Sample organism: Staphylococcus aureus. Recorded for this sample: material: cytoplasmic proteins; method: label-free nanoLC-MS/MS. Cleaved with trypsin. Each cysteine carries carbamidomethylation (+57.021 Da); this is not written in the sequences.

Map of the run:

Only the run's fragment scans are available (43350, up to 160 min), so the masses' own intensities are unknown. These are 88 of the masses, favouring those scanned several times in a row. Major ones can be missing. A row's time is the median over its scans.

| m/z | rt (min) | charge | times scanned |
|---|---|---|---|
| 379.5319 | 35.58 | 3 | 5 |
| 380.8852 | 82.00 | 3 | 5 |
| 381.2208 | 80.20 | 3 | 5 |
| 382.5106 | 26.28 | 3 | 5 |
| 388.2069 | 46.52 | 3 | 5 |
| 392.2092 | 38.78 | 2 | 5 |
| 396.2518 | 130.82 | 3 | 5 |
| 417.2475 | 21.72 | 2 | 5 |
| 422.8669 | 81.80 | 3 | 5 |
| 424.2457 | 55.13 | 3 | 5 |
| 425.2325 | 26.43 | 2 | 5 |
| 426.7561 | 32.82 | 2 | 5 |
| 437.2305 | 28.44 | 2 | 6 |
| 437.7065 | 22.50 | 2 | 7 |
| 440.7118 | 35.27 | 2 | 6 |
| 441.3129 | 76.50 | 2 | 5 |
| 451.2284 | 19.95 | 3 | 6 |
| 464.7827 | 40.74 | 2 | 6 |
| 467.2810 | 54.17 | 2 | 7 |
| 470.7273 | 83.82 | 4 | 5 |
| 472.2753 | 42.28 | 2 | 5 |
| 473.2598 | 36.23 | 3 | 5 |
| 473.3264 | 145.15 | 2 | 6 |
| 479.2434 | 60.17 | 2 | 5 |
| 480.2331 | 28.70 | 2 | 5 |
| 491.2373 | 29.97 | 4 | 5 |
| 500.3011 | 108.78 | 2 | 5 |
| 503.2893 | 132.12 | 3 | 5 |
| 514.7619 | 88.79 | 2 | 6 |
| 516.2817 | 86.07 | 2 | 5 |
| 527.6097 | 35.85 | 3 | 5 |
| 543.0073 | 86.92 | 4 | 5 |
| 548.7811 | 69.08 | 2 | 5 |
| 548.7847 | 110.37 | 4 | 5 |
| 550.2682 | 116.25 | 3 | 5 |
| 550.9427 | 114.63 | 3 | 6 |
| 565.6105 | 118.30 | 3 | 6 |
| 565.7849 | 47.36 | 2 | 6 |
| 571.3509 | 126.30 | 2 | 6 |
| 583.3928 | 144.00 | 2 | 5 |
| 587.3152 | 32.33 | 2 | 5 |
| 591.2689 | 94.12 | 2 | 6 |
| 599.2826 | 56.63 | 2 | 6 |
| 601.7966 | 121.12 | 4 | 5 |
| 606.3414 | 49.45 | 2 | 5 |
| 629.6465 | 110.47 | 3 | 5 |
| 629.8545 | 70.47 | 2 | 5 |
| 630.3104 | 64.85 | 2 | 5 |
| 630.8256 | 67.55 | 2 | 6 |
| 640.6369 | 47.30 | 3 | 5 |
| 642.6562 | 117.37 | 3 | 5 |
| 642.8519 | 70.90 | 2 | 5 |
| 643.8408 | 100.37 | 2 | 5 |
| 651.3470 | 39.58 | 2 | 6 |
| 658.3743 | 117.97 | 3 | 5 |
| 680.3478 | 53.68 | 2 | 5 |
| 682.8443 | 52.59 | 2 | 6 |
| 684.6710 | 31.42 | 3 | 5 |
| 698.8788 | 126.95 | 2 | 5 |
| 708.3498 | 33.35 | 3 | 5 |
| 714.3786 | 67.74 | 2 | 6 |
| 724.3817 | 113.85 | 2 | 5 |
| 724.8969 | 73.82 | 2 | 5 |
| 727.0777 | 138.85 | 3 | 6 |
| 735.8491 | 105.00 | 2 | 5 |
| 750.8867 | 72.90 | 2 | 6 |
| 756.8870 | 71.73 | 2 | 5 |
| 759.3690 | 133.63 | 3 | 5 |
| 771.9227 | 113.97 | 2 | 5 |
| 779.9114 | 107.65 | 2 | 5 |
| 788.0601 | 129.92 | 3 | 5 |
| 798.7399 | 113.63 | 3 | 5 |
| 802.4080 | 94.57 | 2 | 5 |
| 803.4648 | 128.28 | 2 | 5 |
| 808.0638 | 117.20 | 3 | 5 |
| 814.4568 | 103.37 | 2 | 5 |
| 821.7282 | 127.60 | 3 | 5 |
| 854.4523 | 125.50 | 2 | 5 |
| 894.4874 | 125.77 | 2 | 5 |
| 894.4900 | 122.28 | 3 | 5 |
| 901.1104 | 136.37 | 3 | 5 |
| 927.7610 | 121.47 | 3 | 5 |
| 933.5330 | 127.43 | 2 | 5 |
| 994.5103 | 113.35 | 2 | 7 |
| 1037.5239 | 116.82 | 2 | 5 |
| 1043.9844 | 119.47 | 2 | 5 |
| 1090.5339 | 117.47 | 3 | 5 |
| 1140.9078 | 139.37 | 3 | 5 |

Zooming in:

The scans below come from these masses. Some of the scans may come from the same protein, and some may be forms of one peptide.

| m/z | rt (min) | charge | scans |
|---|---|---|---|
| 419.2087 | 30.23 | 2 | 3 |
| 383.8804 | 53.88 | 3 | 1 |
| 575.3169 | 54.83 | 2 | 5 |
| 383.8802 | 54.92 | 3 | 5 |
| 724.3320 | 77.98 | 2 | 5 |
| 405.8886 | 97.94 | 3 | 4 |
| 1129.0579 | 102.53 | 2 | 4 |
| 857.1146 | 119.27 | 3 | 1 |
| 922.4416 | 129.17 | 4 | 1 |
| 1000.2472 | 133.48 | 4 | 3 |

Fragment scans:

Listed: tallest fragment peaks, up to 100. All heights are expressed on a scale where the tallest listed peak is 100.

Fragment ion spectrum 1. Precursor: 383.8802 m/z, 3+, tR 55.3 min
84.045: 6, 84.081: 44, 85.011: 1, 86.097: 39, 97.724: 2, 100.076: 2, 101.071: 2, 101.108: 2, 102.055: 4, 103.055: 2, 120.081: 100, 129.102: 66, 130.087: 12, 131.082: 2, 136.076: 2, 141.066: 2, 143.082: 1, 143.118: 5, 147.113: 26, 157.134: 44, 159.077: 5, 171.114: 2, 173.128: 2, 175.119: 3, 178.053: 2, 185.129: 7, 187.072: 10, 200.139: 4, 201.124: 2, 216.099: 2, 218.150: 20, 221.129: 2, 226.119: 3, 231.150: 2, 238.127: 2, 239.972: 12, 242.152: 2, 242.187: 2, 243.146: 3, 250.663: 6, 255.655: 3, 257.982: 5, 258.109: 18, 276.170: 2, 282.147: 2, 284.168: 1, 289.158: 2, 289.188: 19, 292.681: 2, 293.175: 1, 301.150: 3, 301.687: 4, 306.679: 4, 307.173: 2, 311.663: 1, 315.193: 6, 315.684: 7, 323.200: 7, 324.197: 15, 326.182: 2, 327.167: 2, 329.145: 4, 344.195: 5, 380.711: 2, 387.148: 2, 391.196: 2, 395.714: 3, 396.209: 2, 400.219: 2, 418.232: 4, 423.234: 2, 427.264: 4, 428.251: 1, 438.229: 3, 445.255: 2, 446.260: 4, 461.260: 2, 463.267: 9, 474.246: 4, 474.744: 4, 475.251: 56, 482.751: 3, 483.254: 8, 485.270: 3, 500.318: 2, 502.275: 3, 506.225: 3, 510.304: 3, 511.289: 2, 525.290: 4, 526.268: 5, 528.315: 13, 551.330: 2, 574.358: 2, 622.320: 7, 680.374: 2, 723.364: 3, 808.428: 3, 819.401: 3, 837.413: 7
Peptide call: AIKNTFGEAAK
Reliability: almost certain
Protein: 3-oxoacyl-[acyl-carrier-protein] synthase 2 (fabF, Q5TKS0)
Peak assignments: 147.113 -> y1 | 218.150 -> y2 | 289.188 -> y3 | 418.232 -> y4 | 475.251 -> y5 | 238.127 -> y5++ | 622.320 -> y6 | 311.663 -> y6++ | 723.364 -> y7 | 837.413 -> y8 | 483.254 -> y9++ | 185.129 -> b2 | 427.264 -> b4 | 528.315 -> b5 | 129.102 -> y1-H2O | 130.087 -> y1-NH3 | 200.139 -> y2-H2O | 201.124 -> y2-NH3 | 400.219 -> y4-H2O | 819.401 -> y8-H2O | 474.246 -> y9-H2O++ | 474.744 -> y9-NH3++ | 510.304 -> b5-H2O | 511.289 -> b5-NH3 | 255.655 -> b5-H2O++ | 157.134 -> a2 | 500.318 -> a5 | 143.082 -> internal AA | 159.077 -> internal GE-CO | 187.072 -> internal GE | 216.099 -> internal NT | 242.187 -> internal IK | 243.146 -> internal KN | 258.109 -> internal GEA | 326.182 -> internal KNT-H2O | 329.145 -> internal GEAA | 344.195 -> internal KNT | 84.045 -> Imm-E-H2O | 84.081 -> Imm-K-NH3 | 86.097 -> Imm-L/I | 101.108 -> Imm-K | 102.055 -> Imm-E | 120.081 -> Imm-F

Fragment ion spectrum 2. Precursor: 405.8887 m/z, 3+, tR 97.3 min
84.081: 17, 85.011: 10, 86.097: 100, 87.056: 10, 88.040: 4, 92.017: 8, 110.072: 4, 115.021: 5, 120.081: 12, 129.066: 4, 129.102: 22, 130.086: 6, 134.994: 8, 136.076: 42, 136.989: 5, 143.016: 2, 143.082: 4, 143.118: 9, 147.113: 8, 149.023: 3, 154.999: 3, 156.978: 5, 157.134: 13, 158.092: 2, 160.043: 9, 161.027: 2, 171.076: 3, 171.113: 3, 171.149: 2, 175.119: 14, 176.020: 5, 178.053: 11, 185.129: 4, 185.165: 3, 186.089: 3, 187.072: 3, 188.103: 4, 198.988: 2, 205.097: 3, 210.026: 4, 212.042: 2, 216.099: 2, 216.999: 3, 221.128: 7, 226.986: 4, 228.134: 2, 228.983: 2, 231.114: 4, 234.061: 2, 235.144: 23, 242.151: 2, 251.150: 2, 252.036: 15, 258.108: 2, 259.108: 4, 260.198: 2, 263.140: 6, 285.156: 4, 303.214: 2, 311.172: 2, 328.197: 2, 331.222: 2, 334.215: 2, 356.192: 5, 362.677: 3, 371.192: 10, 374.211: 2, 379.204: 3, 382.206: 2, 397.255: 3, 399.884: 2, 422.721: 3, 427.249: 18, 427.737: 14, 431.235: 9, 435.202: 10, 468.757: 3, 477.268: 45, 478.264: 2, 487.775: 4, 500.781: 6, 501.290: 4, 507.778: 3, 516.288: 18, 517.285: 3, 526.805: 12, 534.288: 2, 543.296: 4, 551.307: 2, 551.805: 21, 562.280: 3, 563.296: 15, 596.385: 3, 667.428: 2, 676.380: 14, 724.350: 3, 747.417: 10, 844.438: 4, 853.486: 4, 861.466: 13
Peptide call: NTFGEAAKHLK
Reliability: almost certain
Protein: 3-oxoacyl-[acyl-carrier-protein] synthase 2 (fabF, Q5TKS0)
Peak assignments: 147.113 -> y1 | 260.198 -> y2 | 397.255 -> y3 | 596.385 -> y5 | 667.428 -> y6 | 334.215 -> y6++ | 853.486 -> y8 | 427.249 -> y8++ | 500.781 -> y9++ | 551.307 -> y10++ | 216.099 -> b2 | 129.102 -> y1-H2O | 130.086 -> y1-NH3 | 87.056 -> a1 | 188.103 -> a2 | 399.884 -> precursor-H2O+++ | 258.108 -> internal GEA | 84.081 -> Imm-K-NH3 | 86.097 -> Imm-L/I | 110.072 -> Imm-H | 120.081 -> Imm-F
Probably mixed in: IAGLNAIKMER, charge 3, m/z 405.90; its peaks: 175.119 -> y1 | 185.129 -> b2 | 242.151 -> b3 | 435.202 -> y3 | 563.296 -> y4 | 676.380 -> y5 | 747.417 -> y6 | 861.466 -> y7

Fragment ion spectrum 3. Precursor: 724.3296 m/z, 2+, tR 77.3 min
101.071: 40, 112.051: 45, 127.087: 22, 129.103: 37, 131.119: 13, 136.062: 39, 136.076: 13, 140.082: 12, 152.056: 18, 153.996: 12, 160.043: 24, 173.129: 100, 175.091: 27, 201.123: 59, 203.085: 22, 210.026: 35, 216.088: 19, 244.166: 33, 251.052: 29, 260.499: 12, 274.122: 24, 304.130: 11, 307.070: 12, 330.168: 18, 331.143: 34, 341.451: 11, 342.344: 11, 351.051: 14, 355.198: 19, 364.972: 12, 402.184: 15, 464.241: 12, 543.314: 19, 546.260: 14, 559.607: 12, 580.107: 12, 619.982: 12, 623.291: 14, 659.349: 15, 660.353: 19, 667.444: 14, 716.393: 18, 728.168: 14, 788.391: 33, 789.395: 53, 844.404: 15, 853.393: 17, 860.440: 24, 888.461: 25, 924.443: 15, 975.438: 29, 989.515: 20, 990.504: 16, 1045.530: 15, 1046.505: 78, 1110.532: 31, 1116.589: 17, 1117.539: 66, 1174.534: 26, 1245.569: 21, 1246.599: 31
Peptide call: AMQAAMDDAGIEPK
Reliability: almost certain
Protein: 3-oxoacyl-[acyl-carrier-protein] synthase 2 (fabF, Q5TKS0)
Peak assignments: 244.166 -> y2 | 543.314 -> y5 | 844.404 -> y8 | 975.438 -> y9 | 1245.569 -> y12 | 623.291 -> y12++ | 203.085 -> b2 | 331.143 -> b3 | 402.184 -> b4 | 129.103 -> y1-H2O | 355.198 -> y3-H2O | 175.091 -> a2 | 274.122 -> internal AAM | 101.071 -> Imm-Q
Probably mixed in: SIEAGTVEINEAGR, charge 2, m/z 723.36; its peaks: 201.123 -> b2 | 330.168 -> b3 | 546.260 -> y5 | 659.349 -> y6 | 788.391 -> y7 | 1045.530 -> y10

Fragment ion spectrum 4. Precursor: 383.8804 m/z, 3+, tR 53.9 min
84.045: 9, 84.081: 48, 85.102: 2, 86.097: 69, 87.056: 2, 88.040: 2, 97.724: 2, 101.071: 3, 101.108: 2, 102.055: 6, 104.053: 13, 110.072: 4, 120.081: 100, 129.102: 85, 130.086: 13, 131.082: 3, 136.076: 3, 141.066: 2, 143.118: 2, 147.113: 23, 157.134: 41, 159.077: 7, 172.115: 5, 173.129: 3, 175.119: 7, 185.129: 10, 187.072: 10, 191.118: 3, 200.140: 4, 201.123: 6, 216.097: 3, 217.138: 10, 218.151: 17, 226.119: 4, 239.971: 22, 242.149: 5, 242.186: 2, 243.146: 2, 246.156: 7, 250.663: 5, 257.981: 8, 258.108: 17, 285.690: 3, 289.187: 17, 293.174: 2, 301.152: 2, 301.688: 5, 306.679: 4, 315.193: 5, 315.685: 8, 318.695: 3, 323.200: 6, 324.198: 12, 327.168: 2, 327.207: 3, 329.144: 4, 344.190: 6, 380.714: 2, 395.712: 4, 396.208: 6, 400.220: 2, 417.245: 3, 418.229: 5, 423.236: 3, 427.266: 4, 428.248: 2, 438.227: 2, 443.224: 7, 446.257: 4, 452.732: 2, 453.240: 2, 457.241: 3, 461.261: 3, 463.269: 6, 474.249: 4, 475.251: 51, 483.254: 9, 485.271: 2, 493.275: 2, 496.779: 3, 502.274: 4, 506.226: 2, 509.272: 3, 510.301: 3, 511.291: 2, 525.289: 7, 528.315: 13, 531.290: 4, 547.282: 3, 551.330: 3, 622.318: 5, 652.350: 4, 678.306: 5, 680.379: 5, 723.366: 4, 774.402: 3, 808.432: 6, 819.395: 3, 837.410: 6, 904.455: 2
Same precursor as scan 1. Recurring here: that scan's y2, y3, y4, y5, y6, y7, y8 and y9++.
Peptide call: AIKNTFGEAAK
Reliability: almost certain
Protein: 3-oxoacyl-[acyl-carrier-protein] synthase 2 (fabF, Q5TKS0)
Peak assignments: 147.113 -> y1 | 218.151 -> y2 | 289.187 -> y3 | 418.229 -> y4 | 475.251 -> y5 | 622.318 -> y6 | 723.366 -> y7 | 837.410 -> y8 | 483.254 -> y9++ | 185.129 -> b2 | 427.266 -> b4 | 528.315 -> b5 | 129.102 -> y1-H2O | 130.086 -> y1-NH3 | 200.140 -> y2-H2O | 201.123 -> y2-NH3 | 400.220 -> y4-H2O | 457.241 -> y5-H2O | 819.395 -> y8-H2O | 474.249 -> y9-H2O++ | 531.290 -> y10-NH3++ | 510.301 -> b5-H2O | 511.291 -> b5-NH3 | 157.134 -> a2 | 159.077 -> internal GE-CO | 187.072 -> internal GE | 216.097 -> internal NT | 242.186 -> internal IK | 243.146 -> internal KN | 258.108 -> internal GEA | 329.144 -> internal GEAA | 344.190 -> internal KNT | 84.045 -> Imm-E-H2O | 84.081 -> Imm-K-NH3 | 86.097 -> Imm-L/I | 87.056 -> Imm-N | 101.108 -> Imm-K | 102.055 -> Imm-E | 120.081 -> Imm-F

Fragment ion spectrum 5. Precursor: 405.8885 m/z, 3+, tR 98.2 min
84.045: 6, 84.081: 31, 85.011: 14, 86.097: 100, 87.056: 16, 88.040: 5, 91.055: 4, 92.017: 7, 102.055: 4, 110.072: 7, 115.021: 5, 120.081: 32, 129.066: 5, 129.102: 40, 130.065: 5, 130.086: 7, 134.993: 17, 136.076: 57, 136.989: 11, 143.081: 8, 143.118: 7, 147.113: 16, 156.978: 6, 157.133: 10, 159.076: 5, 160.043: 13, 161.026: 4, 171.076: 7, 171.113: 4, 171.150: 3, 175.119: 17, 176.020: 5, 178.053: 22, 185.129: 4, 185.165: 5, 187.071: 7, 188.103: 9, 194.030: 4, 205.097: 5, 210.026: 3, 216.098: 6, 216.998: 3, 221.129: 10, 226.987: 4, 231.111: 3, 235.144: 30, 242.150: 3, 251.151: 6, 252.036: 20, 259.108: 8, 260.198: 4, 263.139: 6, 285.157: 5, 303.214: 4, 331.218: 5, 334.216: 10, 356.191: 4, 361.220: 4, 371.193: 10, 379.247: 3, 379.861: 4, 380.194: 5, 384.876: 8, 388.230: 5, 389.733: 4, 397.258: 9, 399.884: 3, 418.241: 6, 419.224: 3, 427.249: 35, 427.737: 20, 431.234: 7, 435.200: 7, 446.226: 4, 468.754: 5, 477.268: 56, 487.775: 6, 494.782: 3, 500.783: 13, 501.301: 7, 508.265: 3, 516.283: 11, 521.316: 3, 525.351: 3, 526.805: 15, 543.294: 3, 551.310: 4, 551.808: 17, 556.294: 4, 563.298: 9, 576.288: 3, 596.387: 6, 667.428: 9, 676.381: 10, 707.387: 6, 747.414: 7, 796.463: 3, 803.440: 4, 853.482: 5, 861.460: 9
Same precursor as scan 2. Recurring here: that scan's y3, y5, y6, y6++, y8, y8++, y9++ and y10++.
Peptide call: NTFGEAAKHLK
Reliability: almost certain
Protein: 3-oxoacyl-[acyl-carrier-protein] synthase 2 (fabF, Q5TKS0)
Peak assignments: 147.113 -> y1 | 260.198 -> y2 | 397.258 -> y3 | 525.351 -> y4 | 596.387 -> y5 | 667.428 -> y6 | 334.216 -> y6++ | 796.463 -> y7 | 853.482 -> y8 | 427.249 -> y8++ | 500.783 -> y9++ | 551.310 -> y10++ | 216.098 -> b2 | 129.102 -> y1-H2O | 130.086 -> y1-NH3 | 379.247 -> y3-H2O | 389.733 -> y7-H2O++ | 418.241 -> y8-H2O++ | 87.056 -> a1 | 188.103 -> a2 | 399.884 -> precursor-H2O+++ | 84.045 -> Imm-E-H2O | 84.081 -> Imm-K-NH3 | 86.097 -> Imm-L/I | 102.055 -> Imm-E | 110.072 -> Imm-H | 120.081 -> Imm-F
Probably mixed in: IAGLNAIKMER, charge 3, m/z 405.90; its peaks: 175.119 -> y1 | 185.129 -> b2 | 242.150 -> b3 | 435.200 -> y3 | 563.298 -> y4 | 676.381 -> y5 | 747.414 -> y6 | 861.460 -> y7

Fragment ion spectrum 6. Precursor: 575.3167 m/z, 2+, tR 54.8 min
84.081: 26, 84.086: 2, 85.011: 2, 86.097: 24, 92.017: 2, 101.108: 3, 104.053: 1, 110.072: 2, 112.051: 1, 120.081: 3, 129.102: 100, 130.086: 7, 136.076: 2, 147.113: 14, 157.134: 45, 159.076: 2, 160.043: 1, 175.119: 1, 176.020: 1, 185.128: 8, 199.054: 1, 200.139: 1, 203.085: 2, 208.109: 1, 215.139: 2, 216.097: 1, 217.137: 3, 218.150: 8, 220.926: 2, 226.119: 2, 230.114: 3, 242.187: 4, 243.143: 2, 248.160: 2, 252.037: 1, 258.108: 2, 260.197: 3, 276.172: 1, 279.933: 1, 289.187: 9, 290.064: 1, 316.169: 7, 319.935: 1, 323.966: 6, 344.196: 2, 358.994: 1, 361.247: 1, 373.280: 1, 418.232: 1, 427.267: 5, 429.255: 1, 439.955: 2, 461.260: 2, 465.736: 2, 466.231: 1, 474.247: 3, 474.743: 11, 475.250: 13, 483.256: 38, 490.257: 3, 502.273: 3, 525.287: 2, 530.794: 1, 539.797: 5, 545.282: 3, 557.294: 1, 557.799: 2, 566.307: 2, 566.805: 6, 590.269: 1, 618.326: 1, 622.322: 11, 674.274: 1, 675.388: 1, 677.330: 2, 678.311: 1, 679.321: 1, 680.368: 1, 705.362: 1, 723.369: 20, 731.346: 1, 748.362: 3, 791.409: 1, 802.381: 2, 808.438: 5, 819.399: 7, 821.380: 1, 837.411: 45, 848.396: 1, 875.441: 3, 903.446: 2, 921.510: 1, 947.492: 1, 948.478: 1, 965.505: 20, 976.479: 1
The same neutral mass as scan 1, at another charge and at about the same time. Shared peaks include that scan's y2, y3, y4, y5, y6, y7, y8 and y9++.
Peptide call: AIKNTFGEAAK
Reliability: almost certain
Protein: 3-oxoacyl-[acyl-carrier-protein] synthase 2 (fabF, Q5TKS0)
Peak assignments: 147.113 -> y1 | 218.150 -> y2 | 289.187 -> y3 | 418.232 -> y4 | 475.250 -> y5 | 622.322 -> y6 | 723.369 -> y7 | 837.411 -> y8 | 965.505 -> y9 | 483.256 -> y9++ | 539.797 -> y10++ | 185.128 -> b2 | 427.267 -> b4 | 675.388 -> b6 | 129.102 -> y1-H2O | 130.086 -> y1-NH3 | 200.139 -> y2-H2O | 705.362 -> y7-H2O | 819.399 -> y8-H2O | 947.492 -> y9-H2O | 948.478 -> y9-NH3 | 474.247 -> y9-H2O++ | 474.743 -> y9-NH3++ | 530.794 -> y10-H2O++ | 157.134 -> a2 | 566.307 -> precursor-H2O++ | 566.805 -> precursor-NH3++ | 216.097 -> internal NT | 242.187 -> internal IK | 243.143 -> internal KN | 258.108 -> internal GEA | 344.196 -> internal KNT | 84.081 -> Imm-K-NH3 | 86.097 -> Imm-L/I | 101.108 -> Imm-K | 120.081 -> Imm-F

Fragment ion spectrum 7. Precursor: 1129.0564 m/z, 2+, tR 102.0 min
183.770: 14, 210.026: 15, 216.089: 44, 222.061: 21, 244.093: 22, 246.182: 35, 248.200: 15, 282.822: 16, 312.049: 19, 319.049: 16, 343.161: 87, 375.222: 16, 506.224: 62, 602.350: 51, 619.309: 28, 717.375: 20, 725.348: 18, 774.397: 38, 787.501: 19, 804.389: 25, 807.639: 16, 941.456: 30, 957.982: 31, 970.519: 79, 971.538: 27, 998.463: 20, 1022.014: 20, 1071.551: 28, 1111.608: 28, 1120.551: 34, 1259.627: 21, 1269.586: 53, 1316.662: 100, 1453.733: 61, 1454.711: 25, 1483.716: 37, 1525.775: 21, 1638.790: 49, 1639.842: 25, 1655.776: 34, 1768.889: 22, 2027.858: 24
Peptide call: DVQYLNAHGTSTPVGDLNEVK
Reliability: almost certain
Protein: 3-oxoacyl-[acyl-carrier-protein] synthase 2 (fabF, Q5TKS0)
Peak assignments: 246.182 -> y2 | 375.222 -> y3 | 602.350 -> y5 | 717.375 -> y6 | 774.397 -> y7 | 970.519 -> y9 | 1071.551 -> y10 | 1259.627 -> y12 | 1316.662 -> y13 | 1453.733 -> y14 | 1638.790 -> y16 | 957.982 -> y18++ | 1022.014 -> y19++ | 343.161 -> b3 | 506.224 -> b4 | 619.309 -> b5 | 804.389 -> b7 | 941.456 -> b8 | 998.463 -> b9 | 1483.716 -> b14 | 1655.776 -> b16 | 1269.586 -> b12-H2O | 1120.551 -> precursor-NH3++ | 244.093 -> internal NE

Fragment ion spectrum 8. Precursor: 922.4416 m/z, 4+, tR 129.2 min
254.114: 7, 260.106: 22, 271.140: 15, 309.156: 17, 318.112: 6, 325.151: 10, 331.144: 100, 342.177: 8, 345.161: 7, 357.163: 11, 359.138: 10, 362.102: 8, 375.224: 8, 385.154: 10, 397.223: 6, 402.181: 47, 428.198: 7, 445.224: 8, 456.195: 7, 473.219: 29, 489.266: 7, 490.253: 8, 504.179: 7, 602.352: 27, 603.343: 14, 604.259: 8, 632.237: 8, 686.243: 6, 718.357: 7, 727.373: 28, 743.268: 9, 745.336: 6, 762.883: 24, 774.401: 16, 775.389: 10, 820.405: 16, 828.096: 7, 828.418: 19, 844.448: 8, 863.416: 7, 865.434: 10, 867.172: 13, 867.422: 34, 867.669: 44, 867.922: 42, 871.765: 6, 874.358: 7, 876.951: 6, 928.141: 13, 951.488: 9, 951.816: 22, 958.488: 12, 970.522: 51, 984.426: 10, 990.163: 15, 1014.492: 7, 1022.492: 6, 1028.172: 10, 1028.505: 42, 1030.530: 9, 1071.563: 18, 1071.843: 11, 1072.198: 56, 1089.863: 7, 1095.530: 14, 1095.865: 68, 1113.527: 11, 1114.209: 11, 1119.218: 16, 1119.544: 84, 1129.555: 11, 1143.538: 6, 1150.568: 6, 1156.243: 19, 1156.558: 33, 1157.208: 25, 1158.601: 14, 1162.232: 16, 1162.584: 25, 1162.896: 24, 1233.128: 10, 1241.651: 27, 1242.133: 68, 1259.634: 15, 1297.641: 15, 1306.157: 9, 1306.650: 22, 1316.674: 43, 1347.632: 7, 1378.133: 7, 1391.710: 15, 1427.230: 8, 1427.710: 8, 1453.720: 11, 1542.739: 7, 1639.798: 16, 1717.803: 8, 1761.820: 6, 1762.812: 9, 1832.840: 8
Relative to scan 7, the neutral mass is about 1429.64 Da heavier. Shared peaks include that scan's y3, y5, y7, y9, y10, y12, y13 and y14.
Peptide call: AMQAAMDDAGIEPKDVQYLN[+0.9840]AHGTSTPVGDLNEVK
Reliability: almost certain
Protein: 3-oxoacyl-[acyl-carrier-protein] synthase 2 (fabF, Q5TKS0)
Peak assignments: 375.224 -> y3 | 489.266 -> y4 | 602.352 -> y5 | 774.401 -> y7 | 970.522 -> y9 | 1071.563 -> y10 | 1158.601 -> y11 | 1259.634 -> y12 | 1316.674 -> y13 | 1453.720 -> y14 | 727.373 -> y14++ | 762.883 -> y15++ | 1639.798 -> y16 | 820.405 -> y16++ | 876.951 -> y17++ | 958.488 -> y18++ | 1022.492 -> y19++ | 1129.555 -> y21++ | 1242.133 -> y23++ | 828.418 -> y23+++ | 1306.650 -> y24++ | 1391.710 -> y26++ | 928.141 -> y26+++ | 1427.230 -> y27++ | 951.816 -> y27+++ | 990.163 -> y28+++ | 1028.505 -> y29+++ | 1072.198 -> y30+++ | 1095.865 -> y31+++ | 1119.544 -> y32+++ | 1162.232 -> y33+++ | 331.144 -> b3 | 402.181 -> b4 | 473.219 -> b5 | 604.259 -> b6 | 1241.651 -> y12-H2O | 718.357 -> y14-H2O++ | 1233.128 -> y23-H2O++ | 1297.641 -> y24-H2O++ | 385.154 -> b4-NH3 | 456.195 -> b5-NH3 | 1761.820 -> b34-H2O++ | 445.224 -> a5 | 260.106 -> internal MQ | 271.140 -> internal QAA | 318.112 -> internal AMD | 362.102 -> internal MDD

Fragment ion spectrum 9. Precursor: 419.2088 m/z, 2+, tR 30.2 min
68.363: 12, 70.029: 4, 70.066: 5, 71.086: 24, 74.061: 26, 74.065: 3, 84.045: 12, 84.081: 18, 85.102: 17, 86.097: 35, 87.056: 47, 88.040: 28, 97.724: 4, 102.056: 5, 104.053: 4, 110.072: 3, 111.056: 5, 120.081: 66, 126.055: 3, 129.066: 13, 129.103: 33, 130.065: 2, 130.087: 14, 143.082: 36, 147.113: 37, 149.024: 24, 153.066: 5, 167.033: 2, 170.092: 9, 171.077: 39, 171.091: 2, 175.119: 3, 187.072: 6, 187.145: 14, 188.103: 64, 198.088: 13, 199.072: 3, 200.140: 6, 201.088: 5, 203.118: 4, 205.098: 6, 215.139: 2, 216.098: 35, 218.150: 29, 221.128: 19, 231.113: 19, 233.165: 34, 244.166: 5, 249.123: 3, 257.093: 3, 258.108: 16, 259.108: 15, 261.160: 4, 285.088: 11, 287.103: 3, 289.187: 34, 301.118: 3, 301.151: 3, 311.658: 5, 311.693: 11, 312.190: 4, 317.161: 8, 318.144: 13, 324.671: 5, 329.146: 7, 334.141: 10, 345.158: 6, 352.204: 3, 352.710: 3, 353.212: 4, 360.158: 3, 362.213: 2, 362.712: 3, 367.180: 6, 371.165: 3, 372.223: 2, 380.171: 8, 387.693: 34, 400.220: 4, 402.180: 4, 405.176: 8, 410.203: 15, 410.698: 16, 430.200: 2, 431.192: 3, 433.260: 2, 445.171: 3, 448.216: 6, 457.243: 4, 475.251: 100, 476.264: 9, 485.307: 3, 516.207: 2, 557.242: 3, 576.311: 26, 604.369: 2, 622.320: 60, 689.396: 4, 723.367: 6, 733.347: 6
Against scan 1, the neutral mass is about 312.22 Da lighter. Shared peaks include that scan's y1, y2, y3, y5, y6 and y7. Moved by the same mass: that scan's b5 to 216.098 (b2 here).
Peptide call: NTFGEAAK
Reliability: almost certain
Protein: 3-oxoacyl-[acyl-carrier-protein] synthase 2 (fabF, Q5TKS0)
Peak assignments: 147.113 -> y1 | 218.150 -> y2 | 289.187 -> y3 | 475.251 -> y5 | 622.320 -> y6 | 723.367 -> y7 | 216.098 -> b2 | 129.103 -> y1-H2O | 130.087 -> y1-NH3 | 200.140 -> y2-H2O | 400.220 -> y4-H2O | 457.243 -> y5-H2O | 198.088 -> b2-H2O | 199.072 -> b2-NH3 | 345.158 -> b3-H2O | 402.180 -> b4-H2O | 87.056 -> a1 | 188.103 -> a2 | 410.203 -> precursor-H2O++ | 410.698 -> precursor-NH3++ | 143.082 -> internal AA | 187.072 -> internal GE | 201.088 -> internal EA | 205.098 -> internal FG | 221.128 -> internal TF-CO | 231.113 -> internal TF-H2O | 249.123 -> internal TF | 258.108 -> internal GEA | 329.146 -> internal GEAA | 334.141 -> internal FGE | 405.176 -> internal FGEA | 74.061 -> Imm-T | 84.045 -> Imm-E-H2O | 84.081 -> Imm-K-NH3 | 102.056 -> Imm-E | 120.081 -> Imm-F

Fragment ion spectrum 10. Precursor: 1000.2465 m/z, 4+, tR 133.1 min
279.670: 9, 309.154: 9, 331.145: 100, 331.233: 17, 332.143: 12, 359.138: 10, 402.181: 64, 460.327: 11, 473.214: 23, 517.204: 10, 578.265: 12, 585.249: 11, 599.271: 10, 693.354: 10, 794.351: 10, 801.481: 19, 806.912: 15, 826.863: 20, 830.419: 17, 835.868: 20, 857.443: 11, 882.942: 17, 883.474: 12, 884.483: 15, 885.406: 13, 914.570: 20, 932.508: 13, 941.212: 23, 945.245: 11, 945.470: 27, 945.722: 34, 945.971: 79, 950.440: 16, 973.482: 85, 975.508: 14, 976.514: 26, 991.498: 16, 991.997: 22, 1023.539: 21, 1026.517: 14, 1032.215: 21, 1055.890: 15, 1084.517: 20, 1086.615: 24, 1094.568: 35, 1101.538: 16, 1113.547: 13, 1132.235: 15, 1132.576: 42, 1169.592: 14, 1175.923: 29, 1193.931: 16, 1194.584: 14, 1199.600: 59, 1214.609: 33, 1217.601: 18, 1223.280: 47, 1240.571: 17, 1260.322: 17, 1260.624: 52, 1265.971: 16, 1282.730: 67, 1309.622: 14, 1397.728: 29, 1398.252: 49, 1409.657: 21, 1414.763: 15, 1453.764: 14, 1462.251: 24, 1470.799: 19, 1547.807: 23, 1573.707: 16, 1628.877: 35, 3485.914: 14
Compared with scan 8, the neutral mass is about 311.22 Da heavier. Shared peaks include that scan's b3, b4 and b5. Moved by the same mass, divided by the ion's charge: that scan's y23++ to 1397.728 (y26++ here), y24++ to 1462.251 (y27++ here), y29+++ to 1132.235 (y32+++ here), y30+++ to 1175.923 (y33+++ here), y31+++ to 1199.600 (y34+++ here).
Peptide call: AMQAAMDDAGIEPKDVQYLNAHGTSTPVGDLNEVKAIK
Reliability: highly likely
Protein: 3-oxoacyl-[acyl-carrier-protein] synthase 2 (fabF, Q5TKS0)
Peak assignments: 331.233 -> y3 | 801.481 -> y7 | 914.570 -> y8 | 1086.615 -> y10 | 1282.730 -> y12 | 1470.799 -> y14 | 1628.877 -> y16 | 883.474 -> y17++ | 1397.728 -> y26++ | 1462.251 -> y27++ | 1132.235 -> y32+++ | 1175.923 -> y33+++ | 1199.600 -> y34+++ | 1223.280 -> y35+++ | 1265.971 -> y36+++ | 1309.622 -> y37+++ | 331.145 -> b3 | 402.181 -> b4 | 473.214 -> b5 | 1453.764 -> y14-NH3 | 1023.539 -> y20-H2O++ | 1169.592 -> y22-NH3++ | 1132.576 -> y32+++ M+1

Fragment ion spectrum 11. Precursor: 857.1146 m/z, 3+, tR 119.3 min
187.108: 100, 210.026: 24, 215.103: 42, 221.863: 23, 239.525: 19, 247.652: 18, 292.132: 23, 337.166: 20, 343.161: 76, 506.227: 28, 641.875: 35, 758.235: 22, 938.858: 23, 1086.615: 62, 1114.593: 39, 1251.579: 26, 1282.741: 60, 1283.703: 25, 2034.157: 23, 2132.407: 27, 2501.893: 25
Compared with scan 7, this peptide measures about 312.22 Da heavier. Shared peaks include that scan's b3 and b4. Moved by the same mass: scan 7's y7 to 1086.615 (y10 here), y9 to 1282.741 (y12 here).
Peptide call: DVQYLNAHGTSTPVGDLNEVKAIK
Reliability: about even
Protein: 3-oxoacyl-[acyl-carrier-protein] synthase 2 (fabF, Q5TKS0), if the peptide is right
Peak assignments: 1086.615 -> y10 | 1282.741 -> y12 | 641.875 -> y12++ | 215.103 -> b2 | 343.161 -> b3 | 506.227 -> b4 | 187.108 -> a2 | 292.132 -> internal QY

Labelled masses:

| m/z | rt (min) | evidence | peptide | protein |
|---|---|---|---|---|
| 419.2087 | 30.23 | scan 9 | NTFGEAAK | fabF |
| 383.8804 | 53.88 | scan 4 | AIKNTFGEAAK | fabF |
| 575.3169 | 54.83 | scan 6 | AIKNTFGEAAK | fabF |
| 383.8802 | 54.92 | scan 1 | AIKNTFGEAAK | fabF |
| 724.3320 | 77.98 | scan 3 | AMQAAMDDAGIEPK | fabF |
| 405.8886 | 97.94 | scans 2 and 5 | NTFGEAAKHLK | fabF |
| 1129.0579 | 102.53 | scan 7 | DVQYLNAHGTSTPVGDLNEVK | fabF |
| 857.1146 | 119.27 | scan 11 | DVQYLNAHGTSTPVGDLNEVKAIK (uncertain) | fabF, if the peptide is right |
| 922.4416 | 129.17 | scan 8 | AMQAAMDDAGIEPKDVQYLN[+0.9840]AHGTSTPVGDLNEVK | fabF |
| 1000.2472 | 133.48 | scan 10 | AMQAAMDDAGIEPKDVQYLNAHGTSTPVGDLNEVKAIK | fabF |

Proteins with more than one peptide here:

- Scans 1, 2, 3, 4, 5, 6, 7, 8, 9 and 10: 7 peptides of 3-oxoacyl-[acyl-carrier-protein] synthase 2 (fabF, Q5TKS0). These scans cover residues 276-324 of its 403 residues. Scan 11 may belong here too.